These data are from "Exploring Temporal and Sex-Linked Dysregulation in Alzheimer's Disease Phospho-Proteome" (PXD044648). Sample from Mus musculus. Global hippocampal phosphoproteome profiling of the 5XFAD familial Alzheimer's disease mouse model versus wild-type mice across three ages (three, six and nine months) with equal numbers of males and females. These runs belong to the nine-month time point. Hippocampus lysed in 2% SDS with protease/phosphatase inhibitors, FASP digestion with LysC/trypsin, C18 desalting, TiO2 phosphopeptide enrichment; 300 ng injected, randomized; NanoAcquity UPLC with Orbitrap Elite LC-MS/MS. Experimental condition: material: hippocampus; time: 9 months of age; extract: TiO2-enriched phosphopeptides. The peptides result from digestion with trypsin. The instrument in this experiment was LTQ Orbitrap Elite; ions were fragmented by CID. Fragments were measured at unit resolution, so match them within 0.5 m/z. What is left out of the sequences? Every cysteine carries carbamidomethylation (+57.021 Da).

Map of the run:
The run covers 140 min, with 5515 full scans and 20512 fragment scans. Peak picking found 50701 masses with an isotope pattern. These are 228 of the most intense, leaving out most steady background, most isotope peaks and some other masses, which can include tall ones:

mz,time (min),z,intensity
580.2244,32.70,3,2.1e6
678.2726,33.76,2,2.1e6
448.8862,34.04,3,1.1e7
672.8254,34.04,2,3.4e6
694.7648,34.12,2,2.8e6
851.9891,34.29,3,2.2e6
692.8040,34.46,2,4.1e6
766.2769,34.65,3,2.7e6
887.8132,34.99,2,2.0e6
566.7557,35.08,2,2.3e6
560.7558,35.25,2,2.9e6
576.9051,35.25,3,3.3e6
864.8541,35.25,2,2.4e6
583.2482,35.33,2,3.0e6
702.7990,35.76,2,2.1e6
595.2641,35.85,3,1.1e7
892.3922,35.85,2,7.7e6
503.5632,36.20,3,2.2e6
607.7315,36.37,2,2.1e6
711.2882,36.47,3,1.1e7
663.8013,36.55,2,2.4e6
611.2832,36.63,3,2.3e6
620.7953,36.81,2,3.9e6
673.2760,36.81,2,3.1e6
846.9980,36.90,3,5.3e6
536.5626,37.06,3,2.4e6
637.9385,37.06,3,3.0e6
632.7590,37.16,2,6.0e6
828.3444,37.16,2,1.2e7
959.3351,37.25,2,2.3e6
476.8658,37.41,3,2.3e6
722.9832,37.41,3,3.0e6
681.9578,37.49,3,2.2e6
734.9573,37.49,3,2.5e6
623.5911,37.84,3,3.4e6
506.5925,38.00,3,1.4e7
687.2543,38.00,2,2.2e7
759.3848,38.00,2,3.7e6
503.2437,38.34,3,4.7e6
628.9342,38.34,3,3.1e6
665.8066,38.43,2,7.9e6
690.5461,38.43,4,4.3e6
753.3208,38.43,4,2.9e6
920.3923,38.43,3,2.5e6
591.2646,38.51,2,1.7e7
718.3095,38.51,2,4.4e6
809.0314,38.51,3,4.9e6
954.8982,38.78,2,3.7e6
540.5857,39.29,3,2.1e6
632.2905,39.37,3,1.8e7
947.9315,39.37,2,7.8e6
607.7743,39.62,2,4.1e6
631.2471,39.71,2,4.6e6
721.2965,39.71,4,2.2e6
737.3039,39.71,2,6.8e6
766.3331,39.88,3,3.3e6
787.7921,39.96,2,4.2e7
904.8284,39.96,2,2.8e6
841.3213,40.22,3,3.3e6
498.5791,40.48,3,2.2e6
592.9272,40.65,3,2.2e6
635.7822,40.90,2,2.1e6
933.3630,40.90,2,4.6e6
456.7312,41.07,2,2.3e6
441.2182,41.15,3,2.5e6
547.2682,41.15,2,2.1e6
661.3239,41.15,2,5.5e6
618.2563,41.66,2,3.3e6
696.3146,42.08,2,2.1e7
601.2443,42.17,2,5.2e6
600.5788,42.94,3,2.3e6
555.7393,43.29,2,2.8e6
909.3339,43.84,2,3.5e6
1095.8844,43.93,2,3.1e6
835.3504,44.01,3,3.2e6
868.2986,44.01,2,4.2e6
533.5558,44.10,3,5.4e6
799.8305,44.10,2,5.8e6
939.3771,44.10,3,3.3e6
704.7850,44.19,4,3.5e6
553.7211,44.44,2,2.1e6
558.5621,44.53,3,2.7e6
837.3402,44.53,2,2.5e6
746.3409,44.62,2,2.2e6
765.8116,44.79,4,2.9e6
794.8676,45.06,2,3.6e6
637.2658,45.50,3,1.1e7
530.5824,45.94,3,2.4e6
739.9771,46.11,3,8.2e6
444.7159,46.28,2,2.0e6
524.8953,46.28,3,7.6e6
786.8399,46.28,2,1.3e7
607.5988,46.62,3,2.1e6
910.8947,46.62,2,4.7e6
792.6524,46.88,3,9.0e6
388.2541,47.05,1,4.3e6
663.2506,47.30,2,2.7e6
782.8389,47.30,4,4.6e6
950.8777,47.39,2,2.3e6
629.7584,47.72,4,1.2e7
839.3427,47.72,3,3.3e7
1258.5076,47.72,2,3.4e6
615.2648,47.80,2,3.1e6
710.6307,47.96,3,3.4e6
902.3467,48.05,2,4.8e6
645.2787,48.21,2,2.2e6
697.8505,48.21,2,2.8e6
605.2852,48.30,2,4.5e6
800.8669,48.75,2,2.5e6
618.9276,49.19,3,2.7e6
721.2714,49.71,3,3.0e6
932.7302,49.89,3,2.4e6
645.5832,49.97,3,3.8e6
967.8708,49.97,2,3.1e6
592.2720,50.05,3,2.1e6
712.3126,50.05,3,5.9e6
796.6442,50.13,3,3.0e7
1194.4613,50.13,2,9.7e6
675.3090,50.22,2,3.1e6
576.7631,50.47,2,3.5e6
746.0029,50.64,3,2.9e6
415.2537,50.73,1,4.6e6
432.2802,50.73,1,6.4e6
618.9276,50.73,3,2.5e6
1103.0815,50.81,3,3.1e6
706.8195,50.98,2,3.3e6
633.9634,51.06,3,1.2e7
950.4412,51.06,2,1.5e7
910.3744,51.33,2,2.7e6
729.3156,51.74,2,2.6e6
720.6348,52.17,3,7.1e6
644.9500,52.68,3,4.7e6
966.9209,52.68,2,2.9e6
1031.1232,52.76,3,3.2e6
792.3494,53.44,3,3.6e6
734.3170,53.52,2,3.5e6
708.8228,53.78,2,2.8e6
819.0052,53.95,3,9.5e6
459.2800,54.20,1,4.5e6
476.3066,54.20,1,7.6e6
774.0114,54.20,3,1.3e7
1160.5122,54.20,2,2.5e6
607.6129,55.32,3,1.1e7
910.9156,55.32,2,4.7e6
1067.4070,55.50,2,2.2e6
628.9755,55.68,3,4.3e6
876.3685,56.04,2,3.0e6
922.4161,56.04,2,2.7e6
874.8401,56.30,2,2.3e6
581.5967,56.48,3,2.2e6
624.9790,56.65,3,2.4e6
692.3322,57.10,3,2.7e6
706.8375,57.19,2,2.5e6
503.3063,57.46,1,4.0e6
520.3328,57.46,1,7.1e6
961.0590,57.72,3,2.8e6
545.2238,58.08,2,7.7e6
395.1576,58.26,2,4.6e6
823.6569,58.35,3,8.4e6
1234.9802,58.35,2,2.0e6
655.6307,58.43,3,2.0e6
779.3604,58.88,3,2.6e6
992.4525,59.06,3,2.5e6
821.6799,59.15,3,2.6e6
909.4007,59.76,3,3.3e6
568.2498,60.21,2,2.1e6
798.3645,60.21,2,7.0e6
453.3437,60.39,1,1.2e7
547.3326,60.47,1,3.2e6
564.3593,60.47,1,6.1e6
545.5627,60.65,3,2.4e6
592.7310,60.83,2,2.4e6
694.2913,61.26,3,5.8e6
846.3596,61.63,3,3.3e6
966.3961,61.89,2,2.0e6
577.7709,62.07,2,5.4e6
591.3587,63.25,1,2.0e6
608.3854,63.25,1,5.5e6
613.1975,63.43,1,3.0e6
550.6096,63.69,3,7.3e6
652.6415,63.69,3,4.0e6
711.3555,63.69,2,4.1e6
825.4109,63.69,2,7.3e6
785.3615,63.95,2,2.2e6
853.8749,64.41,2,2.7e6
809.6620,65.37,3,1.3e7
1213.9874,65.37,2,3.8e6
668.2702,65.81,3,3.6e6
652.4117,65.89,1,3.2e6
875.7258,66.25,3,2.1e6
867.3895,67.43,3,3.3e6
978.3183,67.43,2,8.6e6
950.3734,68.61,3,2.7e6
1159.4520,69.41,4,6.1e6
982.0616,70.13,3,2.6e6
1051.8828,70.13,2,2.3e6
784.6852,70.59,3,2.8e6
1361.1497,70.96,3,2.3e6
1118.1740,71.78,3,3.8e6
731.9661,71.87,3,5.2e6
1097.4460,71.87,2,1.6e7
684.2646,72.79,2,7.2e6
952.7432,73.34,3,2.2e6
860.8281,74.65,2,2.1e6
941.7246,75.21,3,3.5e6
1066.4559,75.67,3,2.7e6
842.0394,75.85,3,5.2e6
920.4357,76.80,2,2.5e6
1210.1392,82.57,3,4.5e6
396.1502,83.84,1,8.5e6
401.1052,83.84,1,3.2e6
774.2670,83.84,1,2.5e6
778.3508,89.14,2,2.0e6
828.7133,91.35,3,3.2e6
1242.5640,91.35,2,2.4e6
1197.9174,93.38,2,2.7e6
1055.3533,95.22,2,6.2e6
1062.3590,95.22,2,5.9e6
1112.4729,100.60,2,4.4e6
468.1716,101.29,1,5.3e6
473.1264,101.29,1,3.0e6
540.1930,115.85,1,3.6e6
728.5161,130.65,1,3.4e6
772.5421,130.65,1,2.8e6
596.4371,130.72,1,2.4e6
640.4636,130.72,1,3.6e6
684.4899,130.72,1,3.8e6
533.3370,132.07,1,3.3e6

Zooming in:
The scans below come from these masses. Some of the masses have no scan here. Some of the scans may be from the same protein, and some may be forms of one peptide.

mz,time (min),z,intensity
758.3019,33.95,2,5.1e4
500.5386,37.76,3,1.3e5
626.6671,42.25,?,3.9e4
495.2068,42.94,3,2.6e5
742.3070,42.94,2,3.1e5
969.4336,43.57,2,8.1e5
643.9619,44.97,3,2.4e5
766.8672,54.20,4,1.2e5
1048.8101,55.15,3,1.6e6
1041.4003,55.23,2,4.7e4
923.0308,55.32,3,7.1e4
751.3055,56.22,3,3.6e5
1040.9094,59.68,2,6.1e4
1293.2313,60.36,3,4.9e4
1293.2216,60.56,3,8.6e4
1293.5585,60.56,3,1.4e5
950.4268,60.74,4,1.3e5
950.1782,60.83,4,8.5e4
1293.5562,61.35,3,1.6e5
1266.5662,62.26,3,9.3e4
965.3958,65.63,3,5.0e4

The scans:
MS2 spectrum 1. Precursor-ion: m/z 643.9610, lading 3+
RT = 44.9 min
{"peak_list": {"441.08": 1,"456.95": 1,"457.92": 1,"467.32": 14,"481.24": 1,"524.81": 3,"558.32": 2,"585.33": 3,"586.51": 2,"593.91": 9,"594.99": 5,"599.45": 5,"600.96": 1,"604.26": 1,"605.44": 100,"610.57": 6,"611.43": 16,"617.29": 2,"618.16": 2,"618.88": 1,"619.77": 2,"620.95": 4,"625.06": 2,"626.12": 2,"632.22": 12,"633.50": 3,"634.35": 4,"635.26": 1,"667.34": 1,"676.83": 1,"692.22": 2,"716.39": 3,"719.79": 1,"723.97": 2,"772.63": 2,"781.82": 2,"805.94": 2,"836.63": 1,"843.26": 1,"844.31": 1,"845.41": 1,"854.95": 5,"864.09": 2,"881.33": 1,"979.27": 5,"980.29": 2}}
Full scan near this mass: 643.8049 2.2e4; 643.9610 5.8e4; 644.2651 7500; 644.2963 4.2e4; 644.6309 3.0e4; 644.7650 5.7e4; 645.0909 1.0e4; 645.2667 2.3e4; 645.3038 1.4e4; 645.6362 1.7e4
Marked peaks: y8++ = 467.32; y9++ = 524.81; b10++ = 619.77; y12++ = 716.39; b14-H2O++ = 854.95
Leading candidate: EQKLS(+79.97)TDDLKTEEEGK
Match probability: 60%
Competing matches: EQKLST(+79.97)DDLKTEEEGK (prob. 40%)
Too few site-determining ions to place the modification firmly.
Source protein: Sodium channel regulatory subunit beta-2 (Scn2b, Q56A07)

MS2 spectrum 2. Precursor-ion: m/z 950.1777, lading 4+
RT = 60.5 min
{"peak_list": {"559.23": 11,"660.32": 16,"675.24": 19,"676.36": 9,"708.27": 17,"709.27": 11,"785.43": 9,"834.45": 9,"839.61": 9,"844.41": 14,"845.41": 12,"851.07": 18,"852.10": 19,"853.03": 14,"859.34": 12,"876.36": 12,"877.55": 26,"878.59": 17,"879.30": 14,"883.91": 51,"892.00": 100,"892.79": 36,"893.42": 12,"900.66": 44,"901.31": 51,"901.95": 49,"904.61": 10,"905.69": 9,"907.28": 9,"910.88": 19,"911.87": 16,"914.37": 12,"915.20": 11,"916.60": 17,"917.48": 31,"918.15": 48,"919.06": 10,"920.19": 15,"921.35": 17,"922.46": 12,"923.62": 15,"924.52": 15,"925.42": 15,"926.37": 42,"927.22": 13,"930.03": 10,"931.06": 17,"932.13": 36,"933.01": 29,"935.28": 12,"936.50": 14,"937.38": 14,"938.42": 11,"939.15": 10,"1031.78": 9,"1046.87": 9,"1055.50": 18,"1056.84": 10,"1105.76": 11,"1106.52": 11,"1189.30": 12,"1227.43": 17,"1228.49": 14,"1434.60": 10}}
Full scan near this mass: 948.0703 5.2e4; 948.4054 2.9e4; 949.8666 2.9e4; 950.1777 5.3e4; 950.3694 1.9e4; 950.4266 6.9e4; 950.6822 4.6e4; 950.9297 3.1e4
Marked peaks: y5 = 559.23; y6 = 660.32; b10 = 859.34; b20++ = 893.42; y21++ = 1055.50; y25++ = 1227.43
Leading candidate: SATPATDGSATPATDGSVTPATDGSIT(+79.97)PATDGSVTPATDR
Match probability: 20%
Competing matches: SATPATDGSATPATDGSVTPATDGSITPATDGS(+79.97)VTPATDR (prob. 20%); S(+79.97)ATPATDGSATPATDGSVTPATDGSITPATDGSVTPATDR (prob. 10%); SATPATDGSATPATDGSVTPATDGSITPATDGSVT(+79.97)PATDR (prob. 5%)
Too few site-determining ions to place the modification firmly.
Source protein: CaM kinase-like vesicle-associated protein (Camkv, Q3UHL1), if the peptide is right

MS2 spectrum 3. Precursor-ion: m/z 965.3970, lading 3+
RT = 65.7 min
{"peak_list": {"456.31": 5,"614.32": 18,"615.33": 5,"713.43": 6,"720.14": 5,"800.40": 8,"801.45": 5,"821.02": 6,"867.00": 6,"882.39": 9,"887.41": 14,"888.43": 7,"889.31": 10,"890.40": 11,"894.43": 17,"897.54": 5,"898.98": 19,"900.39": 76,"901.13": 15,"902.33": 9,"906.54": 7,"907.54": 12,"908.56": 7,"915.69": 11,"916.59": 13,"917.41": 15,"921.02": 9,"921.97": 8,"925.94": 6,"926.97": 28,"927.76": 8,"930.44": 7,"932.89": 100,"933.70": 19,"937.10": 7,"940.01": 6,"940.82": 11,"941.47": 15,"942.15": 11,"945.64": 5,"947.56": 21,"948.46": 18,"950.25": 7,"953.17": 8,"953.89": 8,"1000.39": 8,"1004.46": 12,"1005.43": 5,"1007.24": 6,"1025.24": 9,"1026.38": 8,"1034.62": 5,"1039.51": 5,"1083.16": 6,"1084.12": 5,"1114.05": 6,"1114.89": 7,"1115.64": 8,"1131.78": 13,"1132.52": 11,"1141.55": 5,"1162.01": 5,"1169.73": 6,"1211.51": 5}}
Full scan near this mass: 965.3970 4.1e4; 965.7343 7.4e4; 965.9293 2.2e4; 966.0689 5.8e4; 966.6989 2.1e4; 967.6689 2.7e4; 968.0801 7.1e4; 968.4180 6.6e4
Marked peaks: y4 = 456.31; y6 = 614.32; y6 13C = 615.33; y7 = 713.43; y8 = 800.40; y8 13C = 801.45; y15++ = 821.02; y9 = 887.41; y9 13C = 888.43; b14++ = 890.40; b15-H3PO4++ = 898.98; b24+++ = 907.54; prec-H3PO4+++ = 932.89; b16++ = 1004.46; y11 = 1115.64
Leading candidate: T(+79.97)EAMTRDS(+79.97)SDEHCVDISSVGTPLAR
Match probability: 50%
Competing matches: T(+79.97)EAMTRDSS(+79.97)DEHCVDISSVGTPLAR (prob. 10%); TEAMT(+79.97)RDS(+79.97)SDEHCVDISSVGTPLAR (prob. 10%); T(+79.97)EAMT(+79.97)RDSSDEHCVDISSVGTPLAR (prob. 10%)
Too few site-determining ions to place the modification firmly.
Source protein: Voltage-dependent R-type calcium channel subunit alpha-1E (Cacna1e, Q61290)

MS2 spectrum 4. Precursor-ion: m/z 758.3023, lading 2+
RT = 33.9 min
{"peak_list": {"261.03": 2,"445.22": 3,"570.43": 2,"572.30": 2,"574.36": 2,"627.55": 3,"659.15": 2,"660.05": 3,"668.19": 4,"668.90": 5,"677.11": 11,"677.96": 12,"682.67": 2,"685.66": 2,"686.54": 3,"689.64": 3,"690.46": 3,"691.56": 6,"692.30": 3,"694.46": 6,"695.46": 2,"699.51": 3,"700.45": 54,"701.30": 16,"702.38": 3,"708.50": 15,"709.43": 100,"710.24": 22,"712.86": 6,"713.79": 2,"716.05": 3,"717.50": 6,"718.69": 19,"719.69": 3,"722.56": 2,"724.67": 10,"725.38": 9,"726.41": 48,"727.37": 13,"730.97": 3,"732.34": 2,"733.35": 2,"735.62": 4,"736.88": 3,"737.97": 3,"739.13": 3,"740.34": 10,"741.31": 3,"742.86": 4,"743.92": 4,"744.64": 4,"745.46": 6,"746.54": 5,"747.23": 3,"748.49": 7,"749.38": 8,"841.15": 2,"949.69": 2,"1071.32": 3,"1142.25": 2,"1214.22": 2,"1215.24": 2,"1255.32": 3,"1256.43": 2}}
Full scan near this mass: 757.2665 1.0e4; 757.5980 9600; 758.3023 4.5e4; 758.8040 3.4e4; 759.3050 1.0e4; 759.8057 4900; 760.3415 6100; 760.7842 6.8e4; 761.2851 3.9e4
Marked peaks: y2 = 261.03; y4 = 445.22; y5 = 574.36; prec-H3PO4++ = 709.43; b6-H3PO4 = 716.05; prec-H2O++ = 749.38; b8 = 1071.32; b9 = 1142.25; b10 = 1255.32; b10 13C = 1256.43
Leading candidate: HM(+15.99)QM(+15.99)S(+79.97)SQEALNK
Match probability: 65%
Competing matches: HM(+15.99)QM(+15.99)SS(+79.97)QEALNK (prob. 35%)
Too few site-determining ions to place the modification firmly.
Source protein: Voltage-dependent R-type calcium channel subunit alpha-1E (Cacna1e, Q61290)

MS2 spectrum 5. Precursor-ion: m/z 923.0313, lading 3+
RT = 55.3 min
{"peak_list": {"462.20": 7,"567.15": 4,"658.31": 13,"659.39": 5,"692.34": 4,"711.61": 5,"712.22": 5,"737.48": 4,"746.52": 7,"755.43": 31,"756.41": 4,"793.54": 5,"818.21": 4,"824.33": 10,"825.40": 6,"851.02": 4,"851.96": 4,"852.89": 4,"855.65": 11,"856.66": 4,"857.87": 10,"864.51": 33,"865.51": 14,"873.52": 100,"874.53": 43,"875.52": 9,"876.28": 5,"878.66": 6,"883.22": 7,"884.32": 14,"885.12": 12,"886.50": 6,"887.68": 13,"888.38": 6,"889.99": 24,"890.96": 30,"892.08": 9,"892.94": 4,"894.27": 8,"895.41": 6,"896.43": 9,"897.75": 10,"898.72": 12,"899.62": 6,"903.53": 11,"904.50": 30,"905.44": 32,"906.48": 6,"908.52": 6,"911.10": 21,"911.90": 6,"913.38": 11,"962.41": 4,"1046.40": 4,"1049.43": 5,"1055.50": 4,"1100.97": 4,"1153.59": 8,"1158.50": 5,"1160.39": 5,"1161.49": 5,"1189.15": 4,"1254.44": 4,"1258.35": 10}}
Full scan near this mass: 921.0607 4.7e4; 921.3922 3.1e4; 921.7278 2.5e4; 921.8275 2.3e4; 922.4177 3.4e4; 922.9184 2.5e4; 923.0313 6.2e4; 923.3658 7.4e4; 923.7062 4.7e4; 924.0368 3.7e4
Marked peaks: y4 = 462.20; b5 = 567.15; y6 = 658.31; y6 13C = 659.39; y15++ = 755.43; y17++ = 855.65; b18-H3PO4++ = 897.75; b17++ = 903.53; y9 = 962.41; y10 = 1049.43; y21++ = 1100.97; b22++ = 1153.59; y22++ = 1158.50; b23++ = 1189.15; b11 = 1258.35
Leading candidate: GNS(+79.97)LDSDECSLSSGTQSSGCPVAESR
Match probability: 75%
Competing matches: GNSLDS(+79.97)DECSLSSGTQSSGCPVAESR (prob. 5%)
Too few site-determining ions to place the modification firmly.
Source protein: Rho guanine nucleotide exchange factor TIAM2 (Tiam2, Q6ZPF3), if the peptide is right

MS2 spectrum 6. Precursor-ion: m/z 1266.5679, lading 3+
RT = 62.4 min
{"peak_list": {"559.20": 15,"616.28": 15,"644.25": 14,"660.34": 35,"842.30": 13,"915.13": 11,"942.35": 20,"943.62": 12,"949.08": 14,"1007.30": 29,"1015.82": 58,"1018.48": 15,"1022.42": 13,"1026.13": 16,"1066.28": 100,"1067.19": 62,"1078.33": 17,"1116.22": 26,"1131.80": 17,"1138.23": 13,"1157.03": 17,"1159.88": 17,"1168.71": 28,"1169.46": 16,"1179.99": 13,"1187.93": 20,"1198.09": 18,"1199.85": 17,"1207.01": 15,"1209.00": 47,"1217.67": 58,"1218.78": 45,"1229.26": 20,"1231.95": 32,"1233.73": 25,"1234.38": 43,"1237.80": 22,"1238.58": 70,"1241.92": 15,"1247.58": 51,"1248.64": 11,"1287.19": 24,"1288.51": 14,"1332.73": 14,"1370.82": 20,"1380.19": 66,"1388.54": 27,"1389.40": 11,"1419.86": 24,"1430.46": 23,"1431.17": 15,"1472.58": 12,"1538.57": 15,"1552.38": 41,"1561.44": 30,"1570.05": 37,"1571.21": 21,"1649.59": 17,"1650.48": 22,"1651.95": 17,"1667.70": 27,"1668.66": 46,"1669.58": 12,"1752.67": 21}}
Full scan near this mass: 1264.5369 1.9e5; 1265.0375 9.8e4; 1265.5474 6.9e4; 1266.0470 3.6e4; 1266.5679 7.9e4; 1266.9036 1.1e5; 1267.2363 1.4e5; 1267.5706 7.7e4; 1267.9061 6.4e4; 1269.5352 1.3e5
Marked peaks: y5 = 559.20; y13++ = 644.25; y6 = 660.34; b11-H3PO4 = 942.35; y21++ = 1015.82; y10 = 1018.48; b11-H2O = 1022.42; y22++ = 1066.28; y25++ = 1187.93; b27-H3PO4++ = 1207.01; prec-H3PO4+++ = 1234.38; y14 = 1388.54; y14 13C = 1389.40; y30++ = 1430.46; b34++ = 1570.05; b18-H2O = 1649.59; b18 = 1667.70; b36++ = 1668.66
Leading candidate: SAT(+79.97)PATDGSATPATDGSVTPATDGSITPATDGSVTPATDR
Match probability: 40%
Competing matches: S(+79.97)ATPATDGSATPATDGSVTPATDGSITPATDGSVTPATDR (prob. 25%); SATPAT(+79.97)DGSATPATDGSVTPATDGSITPATDGSVTPATDR (prob. 10%); SATPATDGSAT(+79.97)PATDGSVTPATDGSITPATDGSVTPATDR (prob. 5%)
Too few site-determining ions to place the modification firmly.
Source protein: CaM kinase-like vesicle-associated protein (Camkv, Q3UHL1), if the peptide is right

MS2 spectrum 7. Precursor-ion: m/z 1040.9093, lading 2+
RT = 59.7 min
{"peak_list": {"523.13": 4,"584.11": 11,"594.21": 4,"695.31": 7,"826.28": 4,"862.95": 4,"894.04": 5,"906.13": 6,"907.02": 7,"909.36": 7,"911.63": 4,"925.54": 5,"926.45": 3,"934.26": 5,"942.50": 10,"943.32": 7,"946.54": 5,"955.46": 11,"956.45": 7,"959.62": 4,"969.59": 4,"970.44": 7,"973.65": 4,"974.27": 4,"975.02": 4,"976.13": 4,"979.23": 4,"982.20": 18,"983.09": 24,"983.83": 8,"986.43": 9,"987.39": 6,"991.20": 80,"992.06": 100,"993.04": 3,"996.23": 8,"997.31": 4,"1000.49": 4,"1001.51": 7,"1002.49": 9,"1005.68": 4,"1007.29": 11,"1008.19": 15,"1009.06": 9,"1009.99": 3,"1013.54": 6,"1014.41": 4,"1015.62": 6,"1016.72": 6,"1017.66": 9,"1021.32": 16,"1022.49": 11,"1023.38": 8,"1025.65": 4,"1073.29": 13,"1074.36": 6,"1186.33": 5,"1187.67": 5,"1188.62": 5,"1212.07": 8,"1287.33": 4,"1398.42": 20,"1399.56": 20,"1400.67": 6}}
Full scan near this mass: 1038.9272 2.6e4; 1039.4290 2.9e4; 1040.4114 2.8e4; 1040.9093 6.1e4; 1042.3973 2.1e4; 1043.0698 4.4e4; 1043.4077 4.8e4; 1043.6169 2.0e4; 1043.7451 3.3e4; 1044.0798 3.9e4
Marked peaks: y4 = 523.13; b6-H3PO4 = 584.11; y5 = 594.21; y6 = 695.31; y7 = 826.28; b9-H3PO4 = 909.36; y16++ = 955.46; y8 = 986.43; y8 13C = 987.39; prec-H3PO4++ = 991.20; b10-H3PO4 = 996.23; b10-H3PO4 13C = 997.31; b9 = 1007.29; y9 = 1073.29; y9 13C = 1074.36; y10 = 1186.33; b12-H3PO4 = 1287.33; y12 = 1398.42; y12 13C = 1399.56
Leading candidate: GISQS(+79.97)EPDLSCMTANM(+15.99)DK isolated at M+1
Match probability: 90%
Competing matches: GIS(+79.97)QSEPDLSCMTANM(+15.99)DK isolated at M+1 (prob. 5%)
Too few site-determining ions to place the modification firmly.
Source protein: Voltage-dependent R-type calcium channel subunit alpha-1E (Cacna1e, Q61290)

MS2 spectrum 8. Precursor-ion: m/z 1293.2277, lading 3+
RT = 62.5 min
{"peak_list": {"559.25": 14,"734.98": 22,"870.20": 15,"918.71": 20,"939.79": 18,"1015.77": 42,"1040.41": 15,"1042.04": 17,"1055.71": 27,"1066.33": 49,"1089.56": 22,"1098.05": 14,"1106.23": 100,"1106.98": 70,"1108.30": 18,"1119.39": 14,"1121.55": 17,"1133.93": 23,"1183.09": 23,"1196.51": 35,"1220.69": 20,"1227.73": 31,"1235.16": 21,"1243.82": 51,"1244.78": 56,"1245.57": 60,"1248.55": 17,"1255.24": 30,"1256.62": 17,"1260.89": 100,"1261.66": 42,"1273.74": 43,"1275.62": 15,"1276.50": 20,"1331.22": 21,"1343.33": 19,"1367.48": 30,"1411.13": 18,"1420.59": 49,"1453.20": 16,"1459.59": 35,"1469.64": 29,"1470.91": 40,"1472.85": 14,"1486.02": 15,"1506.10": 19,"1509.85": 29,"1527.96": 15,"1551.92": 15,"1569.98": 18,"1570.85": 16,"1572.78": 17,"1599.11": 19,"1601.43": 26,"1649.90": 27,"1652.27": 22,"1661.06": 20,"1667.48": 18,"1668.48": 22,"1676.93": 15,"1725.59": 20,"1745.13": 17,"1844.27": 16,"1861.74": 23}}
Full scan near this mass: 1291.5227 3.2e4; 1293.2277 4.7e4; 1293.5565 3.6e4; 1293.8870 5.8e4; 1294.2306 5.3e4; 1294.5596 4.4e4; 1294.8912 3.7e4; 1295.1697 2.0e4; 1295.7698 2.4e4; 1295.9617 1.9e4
Marked peaks: y5 = 559.25; y14++ = 734.98; b11 = 1040.41; y21++ = 1055.71; y22++ = 1106.23; b12-H2O = 1119.39; b26-H2O++ = 1196.51; y25++ = 1227.73; prec-H3PO4+++ = 1260.89; b29-H2O++ = 1331.22; y13 = 1367.48; y31++ = 1506.10; b34++ = 1569.98; y35-H2O++ = 1676.93; y17 = 1725.59
Leading candidate: S(+79.97)ATPATDGSATPATDGSVTPATDGSITPATDGSVT(+79.97)PATDR
Match probability: 15%
Competing matches: SAT(+79.97)PATDGSATPATDGSVTPATDGSITPATDGSVT(+79.97)PATDR (prob. 10%); S(+79.97)ATPATDGSATPATDGSVTPATDGSITPATDGS(+79.97)VTPATDR (prob. 5%); SATPATDGS(+79.97)ATPATDGSVTPATDGSITPATDGSVT(+79.97)PATDR (prob. 5%)
Too few site-determining ions to place the modification firmly.
Source protein: CaM kinase-like vesicle-associated protein (Camkv, Q3UHL1), if the peptide is right

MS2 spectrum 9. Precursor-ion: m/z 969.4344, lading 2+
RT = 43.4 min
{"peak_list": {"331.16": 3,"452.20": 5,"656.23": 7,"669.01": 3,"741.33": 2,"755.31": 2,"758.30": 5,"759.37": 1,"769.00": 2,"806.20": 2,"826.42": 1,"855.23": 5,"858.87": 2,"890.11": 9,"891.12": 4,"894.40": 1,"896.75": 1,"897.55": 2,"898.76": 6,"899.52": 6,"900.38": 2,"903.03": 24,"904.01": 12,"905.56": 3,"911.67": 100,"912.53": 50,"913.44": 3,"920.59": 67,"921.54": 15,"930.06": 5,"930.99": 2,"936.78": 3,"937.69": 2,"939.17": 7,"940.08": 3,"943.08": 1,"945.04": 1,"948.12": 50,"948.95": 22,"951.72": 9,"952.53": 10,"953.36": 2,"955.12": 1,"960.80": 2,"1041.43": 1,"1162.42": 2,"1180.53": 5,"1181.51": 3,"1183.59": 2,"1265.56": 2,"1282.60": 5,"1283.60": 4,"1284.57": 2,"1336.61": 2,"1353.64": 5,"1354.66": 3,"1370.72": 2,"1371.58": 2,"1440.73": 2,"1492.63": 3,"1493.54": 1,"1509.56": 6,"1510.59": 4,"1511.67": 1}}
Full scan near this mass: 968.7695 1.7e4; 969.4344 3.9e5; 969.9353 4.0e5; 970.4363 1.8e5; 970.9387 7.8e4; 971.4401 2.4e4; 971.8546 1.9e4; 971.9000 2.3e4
Marked peaks: y6-NH3 = 741.33; y6 = 758.30; y6 13C = 759.37; y15++ = 905.56; prec-H3PO4++ = 920.59; b10-H2O = 1162.42; b10 = 1180.53; b10 13C = 1181.51; b11 = 1336.61
Leading candidate: QFGYS(+79.97)DFTGPREALNR
Match probability: 35%
Competing matches: QFGY(+79.97)SDFTGPREALNR (prob. 10%); ENKEQET(+79.97)QISKGDHSK (prob. 5%)
Source protein: Zinc finger protein 397 opposite strand (Zscan30, Q149X8), if the peptide is right

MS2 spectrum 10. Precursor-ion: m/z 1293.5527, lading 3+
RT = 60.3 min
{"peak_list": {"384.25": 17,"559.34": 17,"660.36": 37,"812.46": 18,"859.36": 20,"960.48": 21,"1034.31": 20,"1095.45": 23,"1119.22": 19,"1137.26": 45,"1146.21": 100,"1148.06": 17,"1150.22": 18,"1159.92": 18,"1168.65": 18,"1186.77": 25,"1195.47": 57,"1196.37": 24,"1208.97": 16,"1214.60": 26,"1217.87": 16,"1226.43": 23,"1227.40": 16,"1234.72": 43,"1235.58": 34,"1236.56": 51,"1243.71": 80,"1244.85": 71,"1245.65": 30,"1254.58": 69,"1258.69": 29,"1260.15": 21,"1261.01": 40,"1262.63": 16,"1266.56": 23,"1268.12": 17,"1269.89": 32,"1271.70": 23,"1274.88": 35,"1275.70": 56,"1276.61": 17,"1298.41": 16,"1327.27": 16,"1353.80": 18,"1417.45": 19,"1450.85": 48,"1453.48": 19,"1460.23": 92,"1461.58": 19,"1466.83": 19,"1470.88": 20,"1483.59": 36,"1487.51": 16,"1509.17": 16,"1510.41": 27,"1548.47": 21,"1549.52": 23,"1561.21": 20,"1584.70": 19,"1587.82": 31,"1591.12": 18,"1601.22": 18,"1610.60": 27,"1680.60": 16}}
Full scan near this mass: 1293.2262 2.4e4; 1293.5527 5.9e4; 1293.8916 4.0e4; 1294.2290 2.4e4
Marked peaks: y5 = 559.34; y6 = 660.36; b10 = 859.36; b11 = 960.48; y21++ = 1095.45; y22++ = 1146.21; y23++ = 1195.47; y25-H2O++ = 1258.69; prec-H3PO4+++ = 1261.01; y30++ = 1510.41; y14 = 1548.47; y14 13C = 1549.52; b18 = 1587.82
Leading candidate: SATPATDGSATPATDGSVTPATDGSIT(+79.97)PATDGS(+79.97)VTPATDR isolated at M+1
Match probability: 40%
Competing matches: SATPATDGSATPATDGSVTPATDGSIT(+79.97)PAT(+79.97)DGSVTPATDR isolated at M+1 (prob. 15%); SATPATDGSATPATDGSVTPATDGSIT(+79.97)PATDGSVT(+79.97)PATDR isolated at M+1 (prob. 5%)
Too few site-determining ions to place the modification firmly.
Source protein: CaM kinase-like vesicle-associated protein (Camkv, Q3UHL1), if the peptide is right

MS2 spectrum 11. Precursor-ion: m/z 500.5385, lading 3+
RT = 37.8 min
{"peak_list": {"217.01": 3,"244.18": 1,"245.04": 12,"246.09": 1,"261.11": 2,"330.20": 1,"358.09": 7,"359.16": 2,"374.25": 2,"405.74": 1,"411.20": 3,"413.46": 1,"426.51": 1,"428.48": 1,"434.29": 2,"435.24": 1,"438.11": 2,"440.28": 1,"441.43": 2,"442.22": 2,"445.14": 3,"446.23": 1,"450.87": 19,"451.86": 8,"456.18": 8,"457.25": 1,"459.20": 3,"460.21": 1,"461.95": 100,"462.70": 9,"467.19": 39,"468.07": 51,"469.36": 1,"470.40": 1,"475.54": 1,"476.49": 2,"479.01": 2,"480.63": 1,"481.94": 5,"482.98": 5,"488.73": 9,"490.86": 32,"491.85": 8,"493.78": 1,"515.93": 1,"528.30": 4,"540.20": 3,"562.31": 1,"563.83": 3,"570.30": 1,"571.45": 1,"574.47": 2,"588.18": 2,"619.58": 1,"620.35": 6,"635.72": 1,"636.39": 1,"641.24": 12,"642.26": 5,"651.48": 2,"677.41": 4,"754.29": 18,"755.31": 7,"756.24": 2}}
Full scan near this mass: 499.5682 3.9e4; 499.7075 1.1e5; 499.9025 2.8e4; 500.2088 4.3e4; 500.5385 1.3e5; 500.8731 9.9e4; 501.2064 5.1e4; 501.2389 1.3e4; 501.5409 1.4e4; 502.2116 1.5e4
Marked peaks: y4 = 445.14; prec-H3PO4+++ = 468.07; b8++ = 528.30; b9++ = 563.83; b10++ = 620.35; b11++ = 677.41
Leading candidate: HM(+15.99)QMSS(+79.97)QEALNK
Match probability: 45%
Competing matches: HMQM(+15.99)SS(+79.97)QEALNK (prob. 40%); HMQM(+15.99)S(+79.97)SQEALNK (prob. 10%)
Too few site-determining ions to place the modification firmly.
Source protein: Voltage-dependent R-type calcium channel subunit alpha-1E (Cacna1e, Q61290)

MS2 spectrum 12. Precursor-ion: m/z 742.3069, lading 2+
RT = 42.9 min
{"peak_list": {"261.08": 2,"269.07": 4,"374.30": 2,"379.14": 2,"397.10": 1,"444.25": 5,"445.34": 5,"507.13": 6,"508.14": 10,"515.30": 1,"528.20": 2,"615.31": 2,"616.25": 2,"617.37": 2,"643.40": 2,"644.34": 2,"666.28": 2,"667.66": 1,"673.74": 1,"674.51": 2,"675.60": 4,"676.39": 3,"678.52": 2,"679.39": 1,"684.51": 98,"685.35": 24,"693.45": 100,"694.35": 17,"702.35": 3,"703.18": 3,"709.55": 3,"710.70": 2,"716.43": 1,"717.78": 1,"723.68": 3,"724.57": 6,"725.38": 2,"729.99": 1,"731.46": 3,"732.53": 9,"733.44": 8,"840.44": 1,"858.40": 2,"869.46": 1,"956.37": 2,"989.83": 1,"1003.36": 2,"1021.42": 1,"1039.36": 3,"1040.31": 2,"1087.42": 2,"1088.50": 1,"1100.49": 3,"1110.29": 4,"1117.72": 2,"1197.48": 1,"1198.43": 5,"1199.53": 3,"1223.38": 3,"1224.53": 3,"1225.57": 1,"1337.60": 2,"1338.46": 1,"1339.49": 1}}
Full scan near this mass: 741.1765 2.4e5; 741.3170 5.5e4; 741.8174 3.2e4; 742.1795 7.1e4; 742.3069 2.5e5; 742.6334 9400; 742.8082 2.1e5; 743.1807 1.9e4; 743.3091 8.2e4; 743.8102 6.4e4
Marked peaks: y2 = 261.08; b2 = 269.07; b3-H2O = 379.14; b4 = 528.20; prec-H3PO4++ = 693.45; y6 = 702.35; y8-H3PO4 = 858.40; b8 = 1039.36; b8 13C = 1040.31; y9 = 1087.42; y9 13C = 1088.50; b9 = 1110.29; y10-NH3 = 1198.43; y10-NH3 13C = 1199.53; b10 = 1223.38; b10 13C = 1224.53
Leading candidate: HMQMSS(+79.97)QEALNK
Match probability: 95%
Source protein: Voltage-dependent R-type calcium channel subunit alpha-1E (Cacna1e, Q61290)

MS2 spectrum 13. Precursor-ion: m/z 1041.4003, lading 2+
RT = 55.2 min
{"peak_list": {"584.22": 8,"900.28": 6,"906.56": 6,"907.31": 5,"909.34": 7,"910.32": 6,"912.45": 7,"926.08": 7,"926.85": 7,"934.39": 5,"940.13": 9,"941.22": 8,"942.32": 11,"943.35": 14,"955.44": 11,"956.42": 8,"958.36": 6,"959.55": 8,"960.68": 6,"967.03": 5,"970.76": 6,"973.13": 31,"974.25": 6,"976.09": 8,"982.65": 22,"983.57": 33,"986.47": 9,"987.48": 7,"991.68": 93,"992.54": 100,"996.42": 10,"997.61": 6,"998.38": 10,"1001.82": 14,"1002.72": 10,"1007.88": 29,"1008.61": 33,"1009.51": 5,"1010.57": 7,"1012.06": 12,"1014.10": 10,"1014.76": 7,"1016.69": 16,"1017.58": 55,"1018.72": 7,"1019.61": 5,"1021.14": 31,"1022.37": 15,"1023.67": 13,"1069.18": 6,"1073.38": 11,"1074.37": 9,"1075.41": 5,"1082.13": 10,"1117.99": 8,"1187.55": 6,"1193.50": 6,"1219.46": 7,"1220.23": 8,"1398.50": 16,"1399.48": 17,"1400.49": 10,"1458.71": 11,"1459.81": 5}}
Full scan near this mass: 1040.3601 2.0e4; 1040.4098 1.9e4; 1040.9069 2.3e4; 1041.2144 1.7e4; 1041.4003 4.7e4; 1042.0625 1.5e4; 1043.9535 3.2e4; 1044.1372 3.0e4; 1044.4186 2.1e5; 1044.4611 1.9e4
Marked peaks: b6-H3PO4 = 584.22; b9-H3PO4 = 909.34; y15++ = 912.45; prec-H3PO4++ = 991.68; b10-H3PO4 = 996.42; b10-H3PO4 13C = 997.61; y10 = 1187.55; y12 = 1399.48; y12 13C = 1400.49
Leading candidate: GISQS(+79.97)EPDLSCM(+15.99)TAN(+0.98)MDK isolated at M+1
Match probability: 45%
Source protein: Voltage-dependent R-type calcium channel subunit alpha-1E (Cacna1e, Q61290), if the peptide is right

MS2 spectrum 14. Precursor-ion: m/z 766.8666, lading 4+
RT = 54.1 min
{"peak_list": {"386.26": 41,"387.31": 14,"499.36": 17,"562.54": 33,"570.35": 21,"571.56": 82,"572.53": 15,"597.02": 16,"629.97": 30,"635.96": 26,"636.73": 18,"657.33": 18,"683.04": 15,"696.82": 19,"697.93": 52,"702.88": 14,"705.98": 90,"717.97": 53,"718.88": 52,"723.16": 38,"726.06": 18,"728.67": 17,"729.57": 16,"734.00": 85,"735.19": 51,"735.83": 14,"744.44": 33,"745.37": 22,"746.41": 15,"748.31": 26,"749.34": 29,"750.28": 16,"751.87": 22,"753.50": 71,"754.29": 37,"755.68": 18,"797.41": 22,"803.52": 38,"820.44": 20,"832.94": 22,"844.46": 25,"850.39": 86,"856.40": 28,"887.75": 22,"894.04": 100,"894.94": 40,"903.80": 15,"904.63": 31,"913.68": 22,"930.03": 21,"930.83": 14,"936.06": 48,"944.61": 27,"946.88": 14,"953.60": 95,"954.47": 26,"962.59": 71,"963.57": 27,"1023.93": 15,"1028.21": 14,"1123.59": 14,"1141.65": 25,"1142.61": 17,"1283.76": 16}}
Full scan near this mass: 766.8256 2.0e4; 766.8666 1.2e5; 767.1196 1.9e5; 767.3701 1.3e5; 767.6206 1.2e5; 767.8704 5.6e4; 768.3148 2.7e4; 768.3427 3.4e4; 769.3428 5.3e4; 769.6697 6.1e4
Marked peaks: y4 = 386.26; y4 13C = 387.31; y5 = 499.36; y6 = 570.35; y12++ = 571.56; y7 = 657.33; y8 = 744.44; y19++ = 930.03; b19-H2O++ = 953.60; b19++ = 962.59; y12-H2O = 1123.59; y12 = 1141.65; b26++ = 1283.76
Leading candidate: SAT(+79.97)PATDGRATPATEESTVPATQSSALPAAK
Match probability: 35%
Competing matches: SATPATDGRAT(+79.97)PATEESTVPATQSSALPAAK (prob. 20%); S(+79.97)ATPATDGRATPATEESTVPATQSSALPAAK (prob. 15%); SATPAT(+79.97)DGRATPATEESTVPATQSSALPAAK (prob. 10%)
Too few site-determining ions to place the modification firmly.
Source protein: CaM kinase-like vesicle-associated protein (Camkv, Q3UHL1)

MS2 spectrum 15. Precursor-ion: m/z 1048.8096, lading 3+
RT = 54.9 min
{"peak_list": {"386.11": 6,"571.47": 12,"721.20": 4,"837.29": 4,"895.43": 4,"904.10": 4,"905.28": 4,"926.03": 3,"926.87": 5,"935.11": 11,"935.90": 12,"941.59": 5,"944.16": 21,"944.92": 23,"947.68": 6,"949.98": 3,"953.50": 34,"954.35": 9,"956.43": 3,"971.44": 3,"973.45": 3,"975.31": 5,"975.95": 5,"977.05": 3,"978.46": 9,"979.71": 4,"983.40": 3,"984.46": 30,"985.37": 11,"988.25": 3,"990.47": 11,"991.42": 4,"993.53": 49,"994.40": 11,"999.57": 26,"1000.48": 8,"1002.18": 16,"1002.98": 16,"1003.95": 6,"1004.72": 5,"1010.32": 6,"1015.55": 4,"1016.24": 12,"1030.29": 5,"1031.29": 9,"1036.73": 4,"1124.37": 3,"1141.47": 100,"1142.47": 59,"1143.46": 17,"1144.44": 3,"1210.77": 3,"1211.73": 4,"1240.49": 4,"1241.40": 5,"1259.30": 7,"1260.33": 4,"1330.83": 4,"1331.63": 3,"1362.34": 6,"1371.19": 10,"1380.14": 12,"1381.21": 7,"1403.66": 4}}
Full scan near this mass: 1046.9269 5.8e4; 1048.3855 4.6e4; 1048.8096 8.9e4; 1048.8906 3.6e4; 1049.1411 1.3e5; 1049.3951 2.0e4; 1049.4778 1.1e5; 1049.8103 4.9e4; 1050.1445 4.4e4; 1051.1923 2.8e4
Marked peaks: y4 = 386.11; y12++ = 571.47; b18-H3PO4++ = 904.10; y28+++ = 935.90; b18-H2O++ = 944.16; y10 = 973.45; y20++ = 978.46; b10-H2O or y29-H2O+++ = 990.47; b19-H2O++ = 993.53; b20-H3PO4++ or b19++ = 1002.18; prec-H3PO4+++ = 1016.24; y12 = 1141.47; y12 13C = 1142.47; b27-H2O++ = 1371.19
Leading candidate: SAT(+79.97)PATDGRAT(+79.97)PATEESTVPATQSSALPAAK
Match probability: 25%
Competing matches: S(+79.97)ATPATDGRAT(+79.97)PATEESTVPATQSSALPAAK (prob. 20%); S(+79.97)AT(+79.97)PATDGRATPATEESTVPATQSSALPAAK (prob. 10%); SAT(+79.97)PAT(+79.97)DGRATPATEESTVPATQSSALPAAK (prob. 5%)
Too few site-determining ions to place the modification firmly.
Source protein: CaM kinase-like vesicle-associated protein (Camkv, Q3UHL1), if the peptide is right

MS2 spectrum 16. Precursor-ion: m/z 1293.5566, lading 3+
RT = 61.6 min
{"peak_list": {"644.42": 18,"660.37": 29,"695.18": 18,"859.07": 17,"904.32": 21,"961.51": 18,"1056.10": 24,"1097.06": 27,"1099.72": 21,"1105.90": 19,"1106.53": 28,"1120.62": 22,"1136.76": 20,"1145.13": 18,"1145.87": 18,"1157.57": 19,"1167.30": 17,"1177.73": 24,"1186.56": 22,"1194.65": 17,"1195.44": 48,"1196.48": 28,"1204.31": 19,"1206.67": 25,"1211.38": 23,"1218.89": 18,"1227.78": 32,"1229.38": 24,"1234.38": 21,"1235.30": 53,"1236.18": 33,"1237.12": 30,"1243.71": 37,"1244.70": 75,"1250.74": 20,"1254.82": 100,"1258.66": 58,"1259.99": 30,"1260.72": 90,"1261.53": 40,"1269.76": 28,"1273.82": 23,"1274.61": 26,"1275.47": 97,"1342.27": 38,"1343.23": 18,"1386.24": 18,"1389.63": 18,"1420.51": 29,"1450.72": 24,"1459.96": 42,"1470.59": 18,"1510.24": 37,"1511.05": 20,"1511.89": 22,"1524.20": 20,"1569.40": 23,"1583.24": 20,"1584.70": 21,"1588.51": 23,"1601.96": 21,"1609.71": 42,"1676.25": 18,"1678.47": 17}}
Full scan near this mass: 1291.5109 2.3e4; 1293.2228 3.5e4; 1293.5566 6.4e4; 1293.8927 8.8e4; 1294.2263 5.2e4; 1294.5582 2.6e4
Marked peaks: b7 = 644.42; y6 = 660.37; b24++ = 1105.90; y22++ = 1145.87; y23++ = 1195.44; b14 = 1229.38; prec-H3PO4+++ = 1260.72; y13-H3PO4 = 1269.76; y29-H2O++ or y14-H2O = 1450.72; y29++ = 1459.96; b17-H2O = 1470.59; y30++ = 1510.24; b34++ = 1609.71
Leading candidate: SATPATDGSATPATDGSVT(+79.97)PATDGSITPATDGS(+79.97)VTPATDR isolated at M+1
Match probability: 35%
Competing matches: SATPATDGSATPATDGSVT(+79.97)PATDGSITPAT(+79.97)DGSVTPATDR isolated at M+1 (prob. 10%)
Too few site-determining ions to place the modification firmly.
Source protein: CaM kinase-like vesicle-associated protein (Camkv, Q3UHL1), if the peptide is right

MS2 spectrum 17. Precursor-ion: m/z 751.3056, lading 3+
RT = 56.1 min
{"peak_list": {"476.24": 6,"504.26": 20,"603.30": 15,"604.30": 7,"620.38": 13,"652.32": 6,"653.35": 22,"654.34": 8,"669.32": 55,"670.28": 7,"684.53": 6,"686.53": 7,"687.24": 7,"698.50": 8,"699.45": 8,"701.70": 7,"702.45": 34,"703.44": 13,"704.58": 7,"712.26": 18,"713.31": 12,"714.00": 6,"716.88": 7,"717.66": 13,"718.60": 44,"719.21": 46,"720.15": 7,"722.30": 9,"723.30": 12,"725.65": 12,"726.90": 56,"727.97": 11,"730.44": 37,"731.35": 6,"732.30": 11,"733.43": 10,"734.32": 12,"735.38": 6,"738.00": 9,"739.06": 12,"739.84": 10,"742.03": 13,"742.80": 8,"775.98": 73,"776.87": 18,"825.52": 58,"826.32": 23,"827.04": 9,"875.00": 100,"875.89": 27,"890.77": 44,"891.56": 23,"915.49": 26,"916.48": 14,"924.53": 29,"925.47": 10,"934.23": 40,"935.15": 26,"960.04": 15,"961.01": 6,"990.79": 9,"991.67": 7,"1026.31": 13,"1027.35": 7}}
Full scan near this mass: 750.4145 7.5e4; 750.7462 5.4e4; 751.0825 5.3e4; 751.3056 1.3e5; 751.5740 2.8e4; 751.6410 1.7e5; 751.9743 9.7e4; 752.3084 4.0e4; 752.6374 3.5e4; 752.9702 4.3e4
Marked peaks: b5 = 504.26; b6 = 603.30; b6 13C = 604.30; y12++ = 669.32; b15-H3PO4++ = 684.53; y13-H3PO4++ = 698.50; b7 or y20+++ = 702.45; prec-H3PO4+++ = 718.60; y14-H3PO4++ = 726.90; b16-H3PO4++ = 742.03; y14++ = 775.98; y15++ = 825.52; y16++ = 875.00; b9 = 915.49; b9 13C = 916.48; y17++ = 924.53; y18++ = 960.04
Leading candidate: FGEAVVVGRPGS(+79.97)GDGDSDQS(+79.97)R
Match probability: 40%
Competing matches: FGEAVVVGRPGSGDGDS(+79.97)DQS(+79.97)R (prob. 30%); FGEAVVVGRPGS(+79.97)GDGDS(+79.97)DQSR (prob. 30%)
Too few site-determining ions to place the modification firmly.
Source protein: Voltage-dependent R-type calcium channel subunit alpha-1E (Cacna1e, Q61290)

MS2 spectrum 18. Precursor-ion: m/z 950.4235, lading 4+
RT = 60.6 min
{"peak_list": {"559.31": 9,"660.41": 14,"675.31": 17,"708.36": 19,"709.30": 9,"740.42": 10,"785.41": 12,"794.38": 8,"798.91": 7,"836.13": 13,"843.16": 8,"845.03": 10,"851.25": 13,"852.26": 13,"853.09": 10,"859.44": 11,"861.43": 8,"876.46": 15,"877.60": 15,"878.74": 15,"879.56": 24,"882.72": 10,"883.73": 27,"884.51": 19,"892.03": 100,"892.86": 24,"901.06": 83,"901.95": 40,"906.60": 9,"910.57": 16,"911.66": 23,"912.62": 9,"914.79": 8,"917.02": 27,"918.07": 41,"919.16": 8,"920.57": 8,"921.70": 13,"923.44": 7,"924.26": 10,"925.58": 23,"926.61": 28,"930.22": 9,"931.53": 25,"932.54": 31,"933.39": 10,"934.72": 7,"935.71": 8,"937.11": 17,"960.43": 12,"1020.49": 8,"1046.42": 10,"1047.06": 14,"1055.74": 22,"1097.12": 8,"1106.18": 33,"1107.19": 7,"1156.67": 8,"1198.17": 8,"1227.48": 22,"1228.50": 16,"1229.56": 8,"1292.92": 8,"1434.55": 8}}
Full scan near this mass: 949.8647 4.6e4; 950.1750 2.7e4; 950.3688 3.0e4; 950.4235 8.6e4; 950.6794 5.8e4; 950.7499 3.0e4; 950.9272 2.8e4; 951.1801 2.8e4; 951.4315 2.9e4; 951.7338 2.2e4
Marked peaks: y5 = 559.31; y6 = 660.41; b10 = 859.44; y19++ = 931.53; b11 = 960.43; y22++ = 1106.18; b26-H3PO4++ = 1156.67; y25++ = 1227.48
Leading candidate: SATPATDGSATPATDGSVT(+79.97)PATDGSITPATDGSVTPATDR isolated at M+1
Match probability: 15%
Competing matches: SATPATDGSATPATDGSVTPATDGSITPATDGSVT(+79.97)PATDR isolated at M+1 (prob. 10%); SATPATDGSATPATDGSVTPATDGSIT(+79.97)PATDGSVTPATDR isolated at M+1 (prob. 10%); SATPATDGSATPATDGSVTPATDGSITPATDGS(+79.97)VTPATDR isolated at M+1 (prob. 10%)
Too few site-determining ions to place the modification firmly.
Source protein: CaM kinase-like vesicle-associated protein (Camkv, Q3UHL1), if the peptide is right

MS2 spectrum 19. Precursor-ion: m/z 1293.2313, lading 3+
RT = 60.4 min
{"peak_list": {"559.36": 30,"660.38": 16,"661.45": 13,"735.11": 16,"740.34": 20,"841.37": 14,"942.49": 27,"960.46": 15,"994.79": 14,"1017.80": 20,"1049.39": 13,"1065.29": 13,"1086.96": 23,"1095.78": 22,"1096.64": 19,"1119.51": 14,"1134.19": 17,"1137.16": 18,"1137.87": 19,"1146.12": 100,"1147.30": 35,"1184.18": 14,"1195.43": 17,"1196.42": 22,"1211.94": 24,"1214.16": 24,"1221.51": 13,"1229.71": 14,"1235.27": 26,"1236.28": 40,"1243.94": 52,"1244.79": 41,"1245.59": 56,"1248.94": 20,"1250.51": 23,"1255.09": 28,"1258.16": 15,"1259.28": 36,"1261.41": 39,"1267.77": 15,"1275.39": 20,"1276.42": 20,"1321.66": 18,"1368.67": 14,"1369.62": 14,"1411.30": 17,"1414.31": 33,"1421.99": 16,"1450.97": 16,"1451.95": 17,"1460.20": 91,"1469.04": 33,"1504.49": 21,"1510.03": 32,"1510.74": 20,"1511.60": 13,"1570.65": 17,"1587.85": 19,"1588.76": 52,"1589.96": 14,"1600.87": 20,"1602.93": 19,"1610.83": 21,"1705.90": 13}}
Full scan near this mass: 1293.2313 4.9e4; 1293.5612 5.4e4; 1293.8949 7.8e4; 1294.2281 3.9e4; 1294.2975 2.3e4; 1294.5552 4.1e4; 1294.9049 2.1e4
Marked peaks: y5 = 559.36; y14++ = 735.11; y6 = 740.34; b10-H2O = 841.37; b11-H2O = 942.49; b11 = 960.46; y22-H2O++ = 1137.16; y22++ = 1146.12; y23++ = 1195.43; b14 = 1229.71; y25++ = 1267.77; y28++ = 1411.30; y30++ = 1510.03; y16-H3PO4 or b18-NH3 = 1570.65; b18 = 1587.85
Leading candidate: SATPATDGSATPATDGSVT(+79.97)PATDGSITPATDGSVT(+79.97)PATDR
Match probability: 15%
Competing matches: SATPATDGSATPATDGSVT(+79.97)PATDGSIT(+79.97)PATDGSVTPATDR (prob. 15%); SATPATDGSATPATDGSVTPATDGSIT(+79.97)PATDGSVT(+79.97)PATDR (prob. 15%); SATPATDGSATPATDGSVT(+79.97)PATDGSITPATDGS(+79.97)VTPATDR (prob. 10%)
Too few site-determining ions to place the modification firmly.
Source protein: CaM kinase-like vesicle-associated protein (Camkv, Q3UHL1), if the peptide is right

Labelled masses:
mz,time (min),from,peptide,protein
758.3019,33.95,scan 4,HM(+15.99)QM(+15.99)S(+79.97)SQEALNK (site uncertain),Cacna1e
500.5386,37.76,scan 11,HM(+15.99)QMSS(+79.97)QEALNK (site uncertain),Cacna1e
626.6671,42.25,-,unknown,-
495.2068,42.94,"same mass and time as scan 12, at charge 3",HMQMSS(+79.97)QEALNK,Cacna1e
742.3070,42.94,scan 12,HMQMSS(+79.97)QEALNK,Cacna1e
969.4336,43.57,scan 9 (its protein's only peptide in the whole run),QFGYS(+79.97)DFTGPREALNR (only a guess),"Zscan30, if the peptide is right (rests on one peptide)"
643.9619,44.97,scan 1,EQKLS(+79.97)TDDLKTEEEGK (site uncertain),Scn2b
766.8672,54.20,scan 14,SAT(+79.97)PATDGRATPATEESTVPATQSSALPAAK (site uncertain),Camkv
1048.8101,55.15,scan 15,SAT(+79.97)PATDGRAT(+79.97)PATEESTVPATQSSALPAAK (only a guess),"Camkv, if the peptide is right"
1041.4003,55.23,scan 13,GISQS(+79.97)EPDLSCM(+15.99)TAN(+0.98)MDK isolated at M+1 (only a guess),"Cacna1e, if the peptide is right"
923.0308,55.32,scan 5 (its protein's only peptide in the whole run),GNS(+79.97)LDSDECSLSSGTQSSGCPVAESR (uncertain),"Tiam2, if the peptide is right (rests on one peptide)"
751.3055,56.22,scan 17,FGEAVVVGRPGS(+79.97)GDGDSDQS(+79.97)R (site uncertain),Cacna1e
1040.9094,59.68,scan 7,GISQS(+79.97)EPDLSCMTANM(+15.99)DK isolated at M+1 (site uncertain),Cacna1e
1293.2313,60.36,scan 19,SATPATDGSATPATDGSVT(+79.97)PATDGSITPATDGSVT(+79.97)PATDR (only a guess),"Camkv, if the peptide is right"
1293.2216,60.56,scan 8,S(+79.97)ATPATDGSATPATDGSVTPATDGSITPATDGSVT(+79.97)PATDR (only a guess),"Camkv, if the peptide is right"
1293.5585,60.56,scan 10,SATPATDGSATPATDGSVTPATDGSIT(+79.97)PATDGS(+79.97)VTPATDR isolated at M+1 (only a guess),"Camkv, if the peptide is right"
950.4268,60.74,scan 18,SATPATDGSATPATDGSVT(+79.97)PATDGSITPATDGSVTPATDR isolated at M+1 (only a guess),"Camkv, if the peptide is right"
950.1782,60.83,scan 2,SATPATDGSATPATDGSVTPATDGSIT(+79.97)PATDGSVTPATDR (only a guess),"Camkv, if the peptide is right"
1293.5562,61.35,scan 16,SATPATDGSATPATDGSVT(+79.97)PATDGSITPATDGS(+79.97)VTPATDR isolated at M+1 (only a guess),"Camkv, if the peptide is right"
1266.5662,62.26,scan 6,SAT(+79.97)PATDGSATPATDGSVTPATDGSITPATDGSVTPATDR (only a guess),"Camkv, if the peptide is right"
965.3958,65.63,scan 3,T(+79.97)EAMTRDS(+79.97)SDEHCVDISSVGTPLAR (site uncertain),Cacna1e

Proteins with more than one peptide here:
- Scans 3, 4, 7, 11, 12 and 17: 4 peptides of Voltage-dependent R-type calcium channel subunit alpha-1E (Cacna1e, Q61290). These scans cover residues 4-24, 421-445, 789-800 and 1047-1064 of its 2272 residues. Scan 13 may belong here too.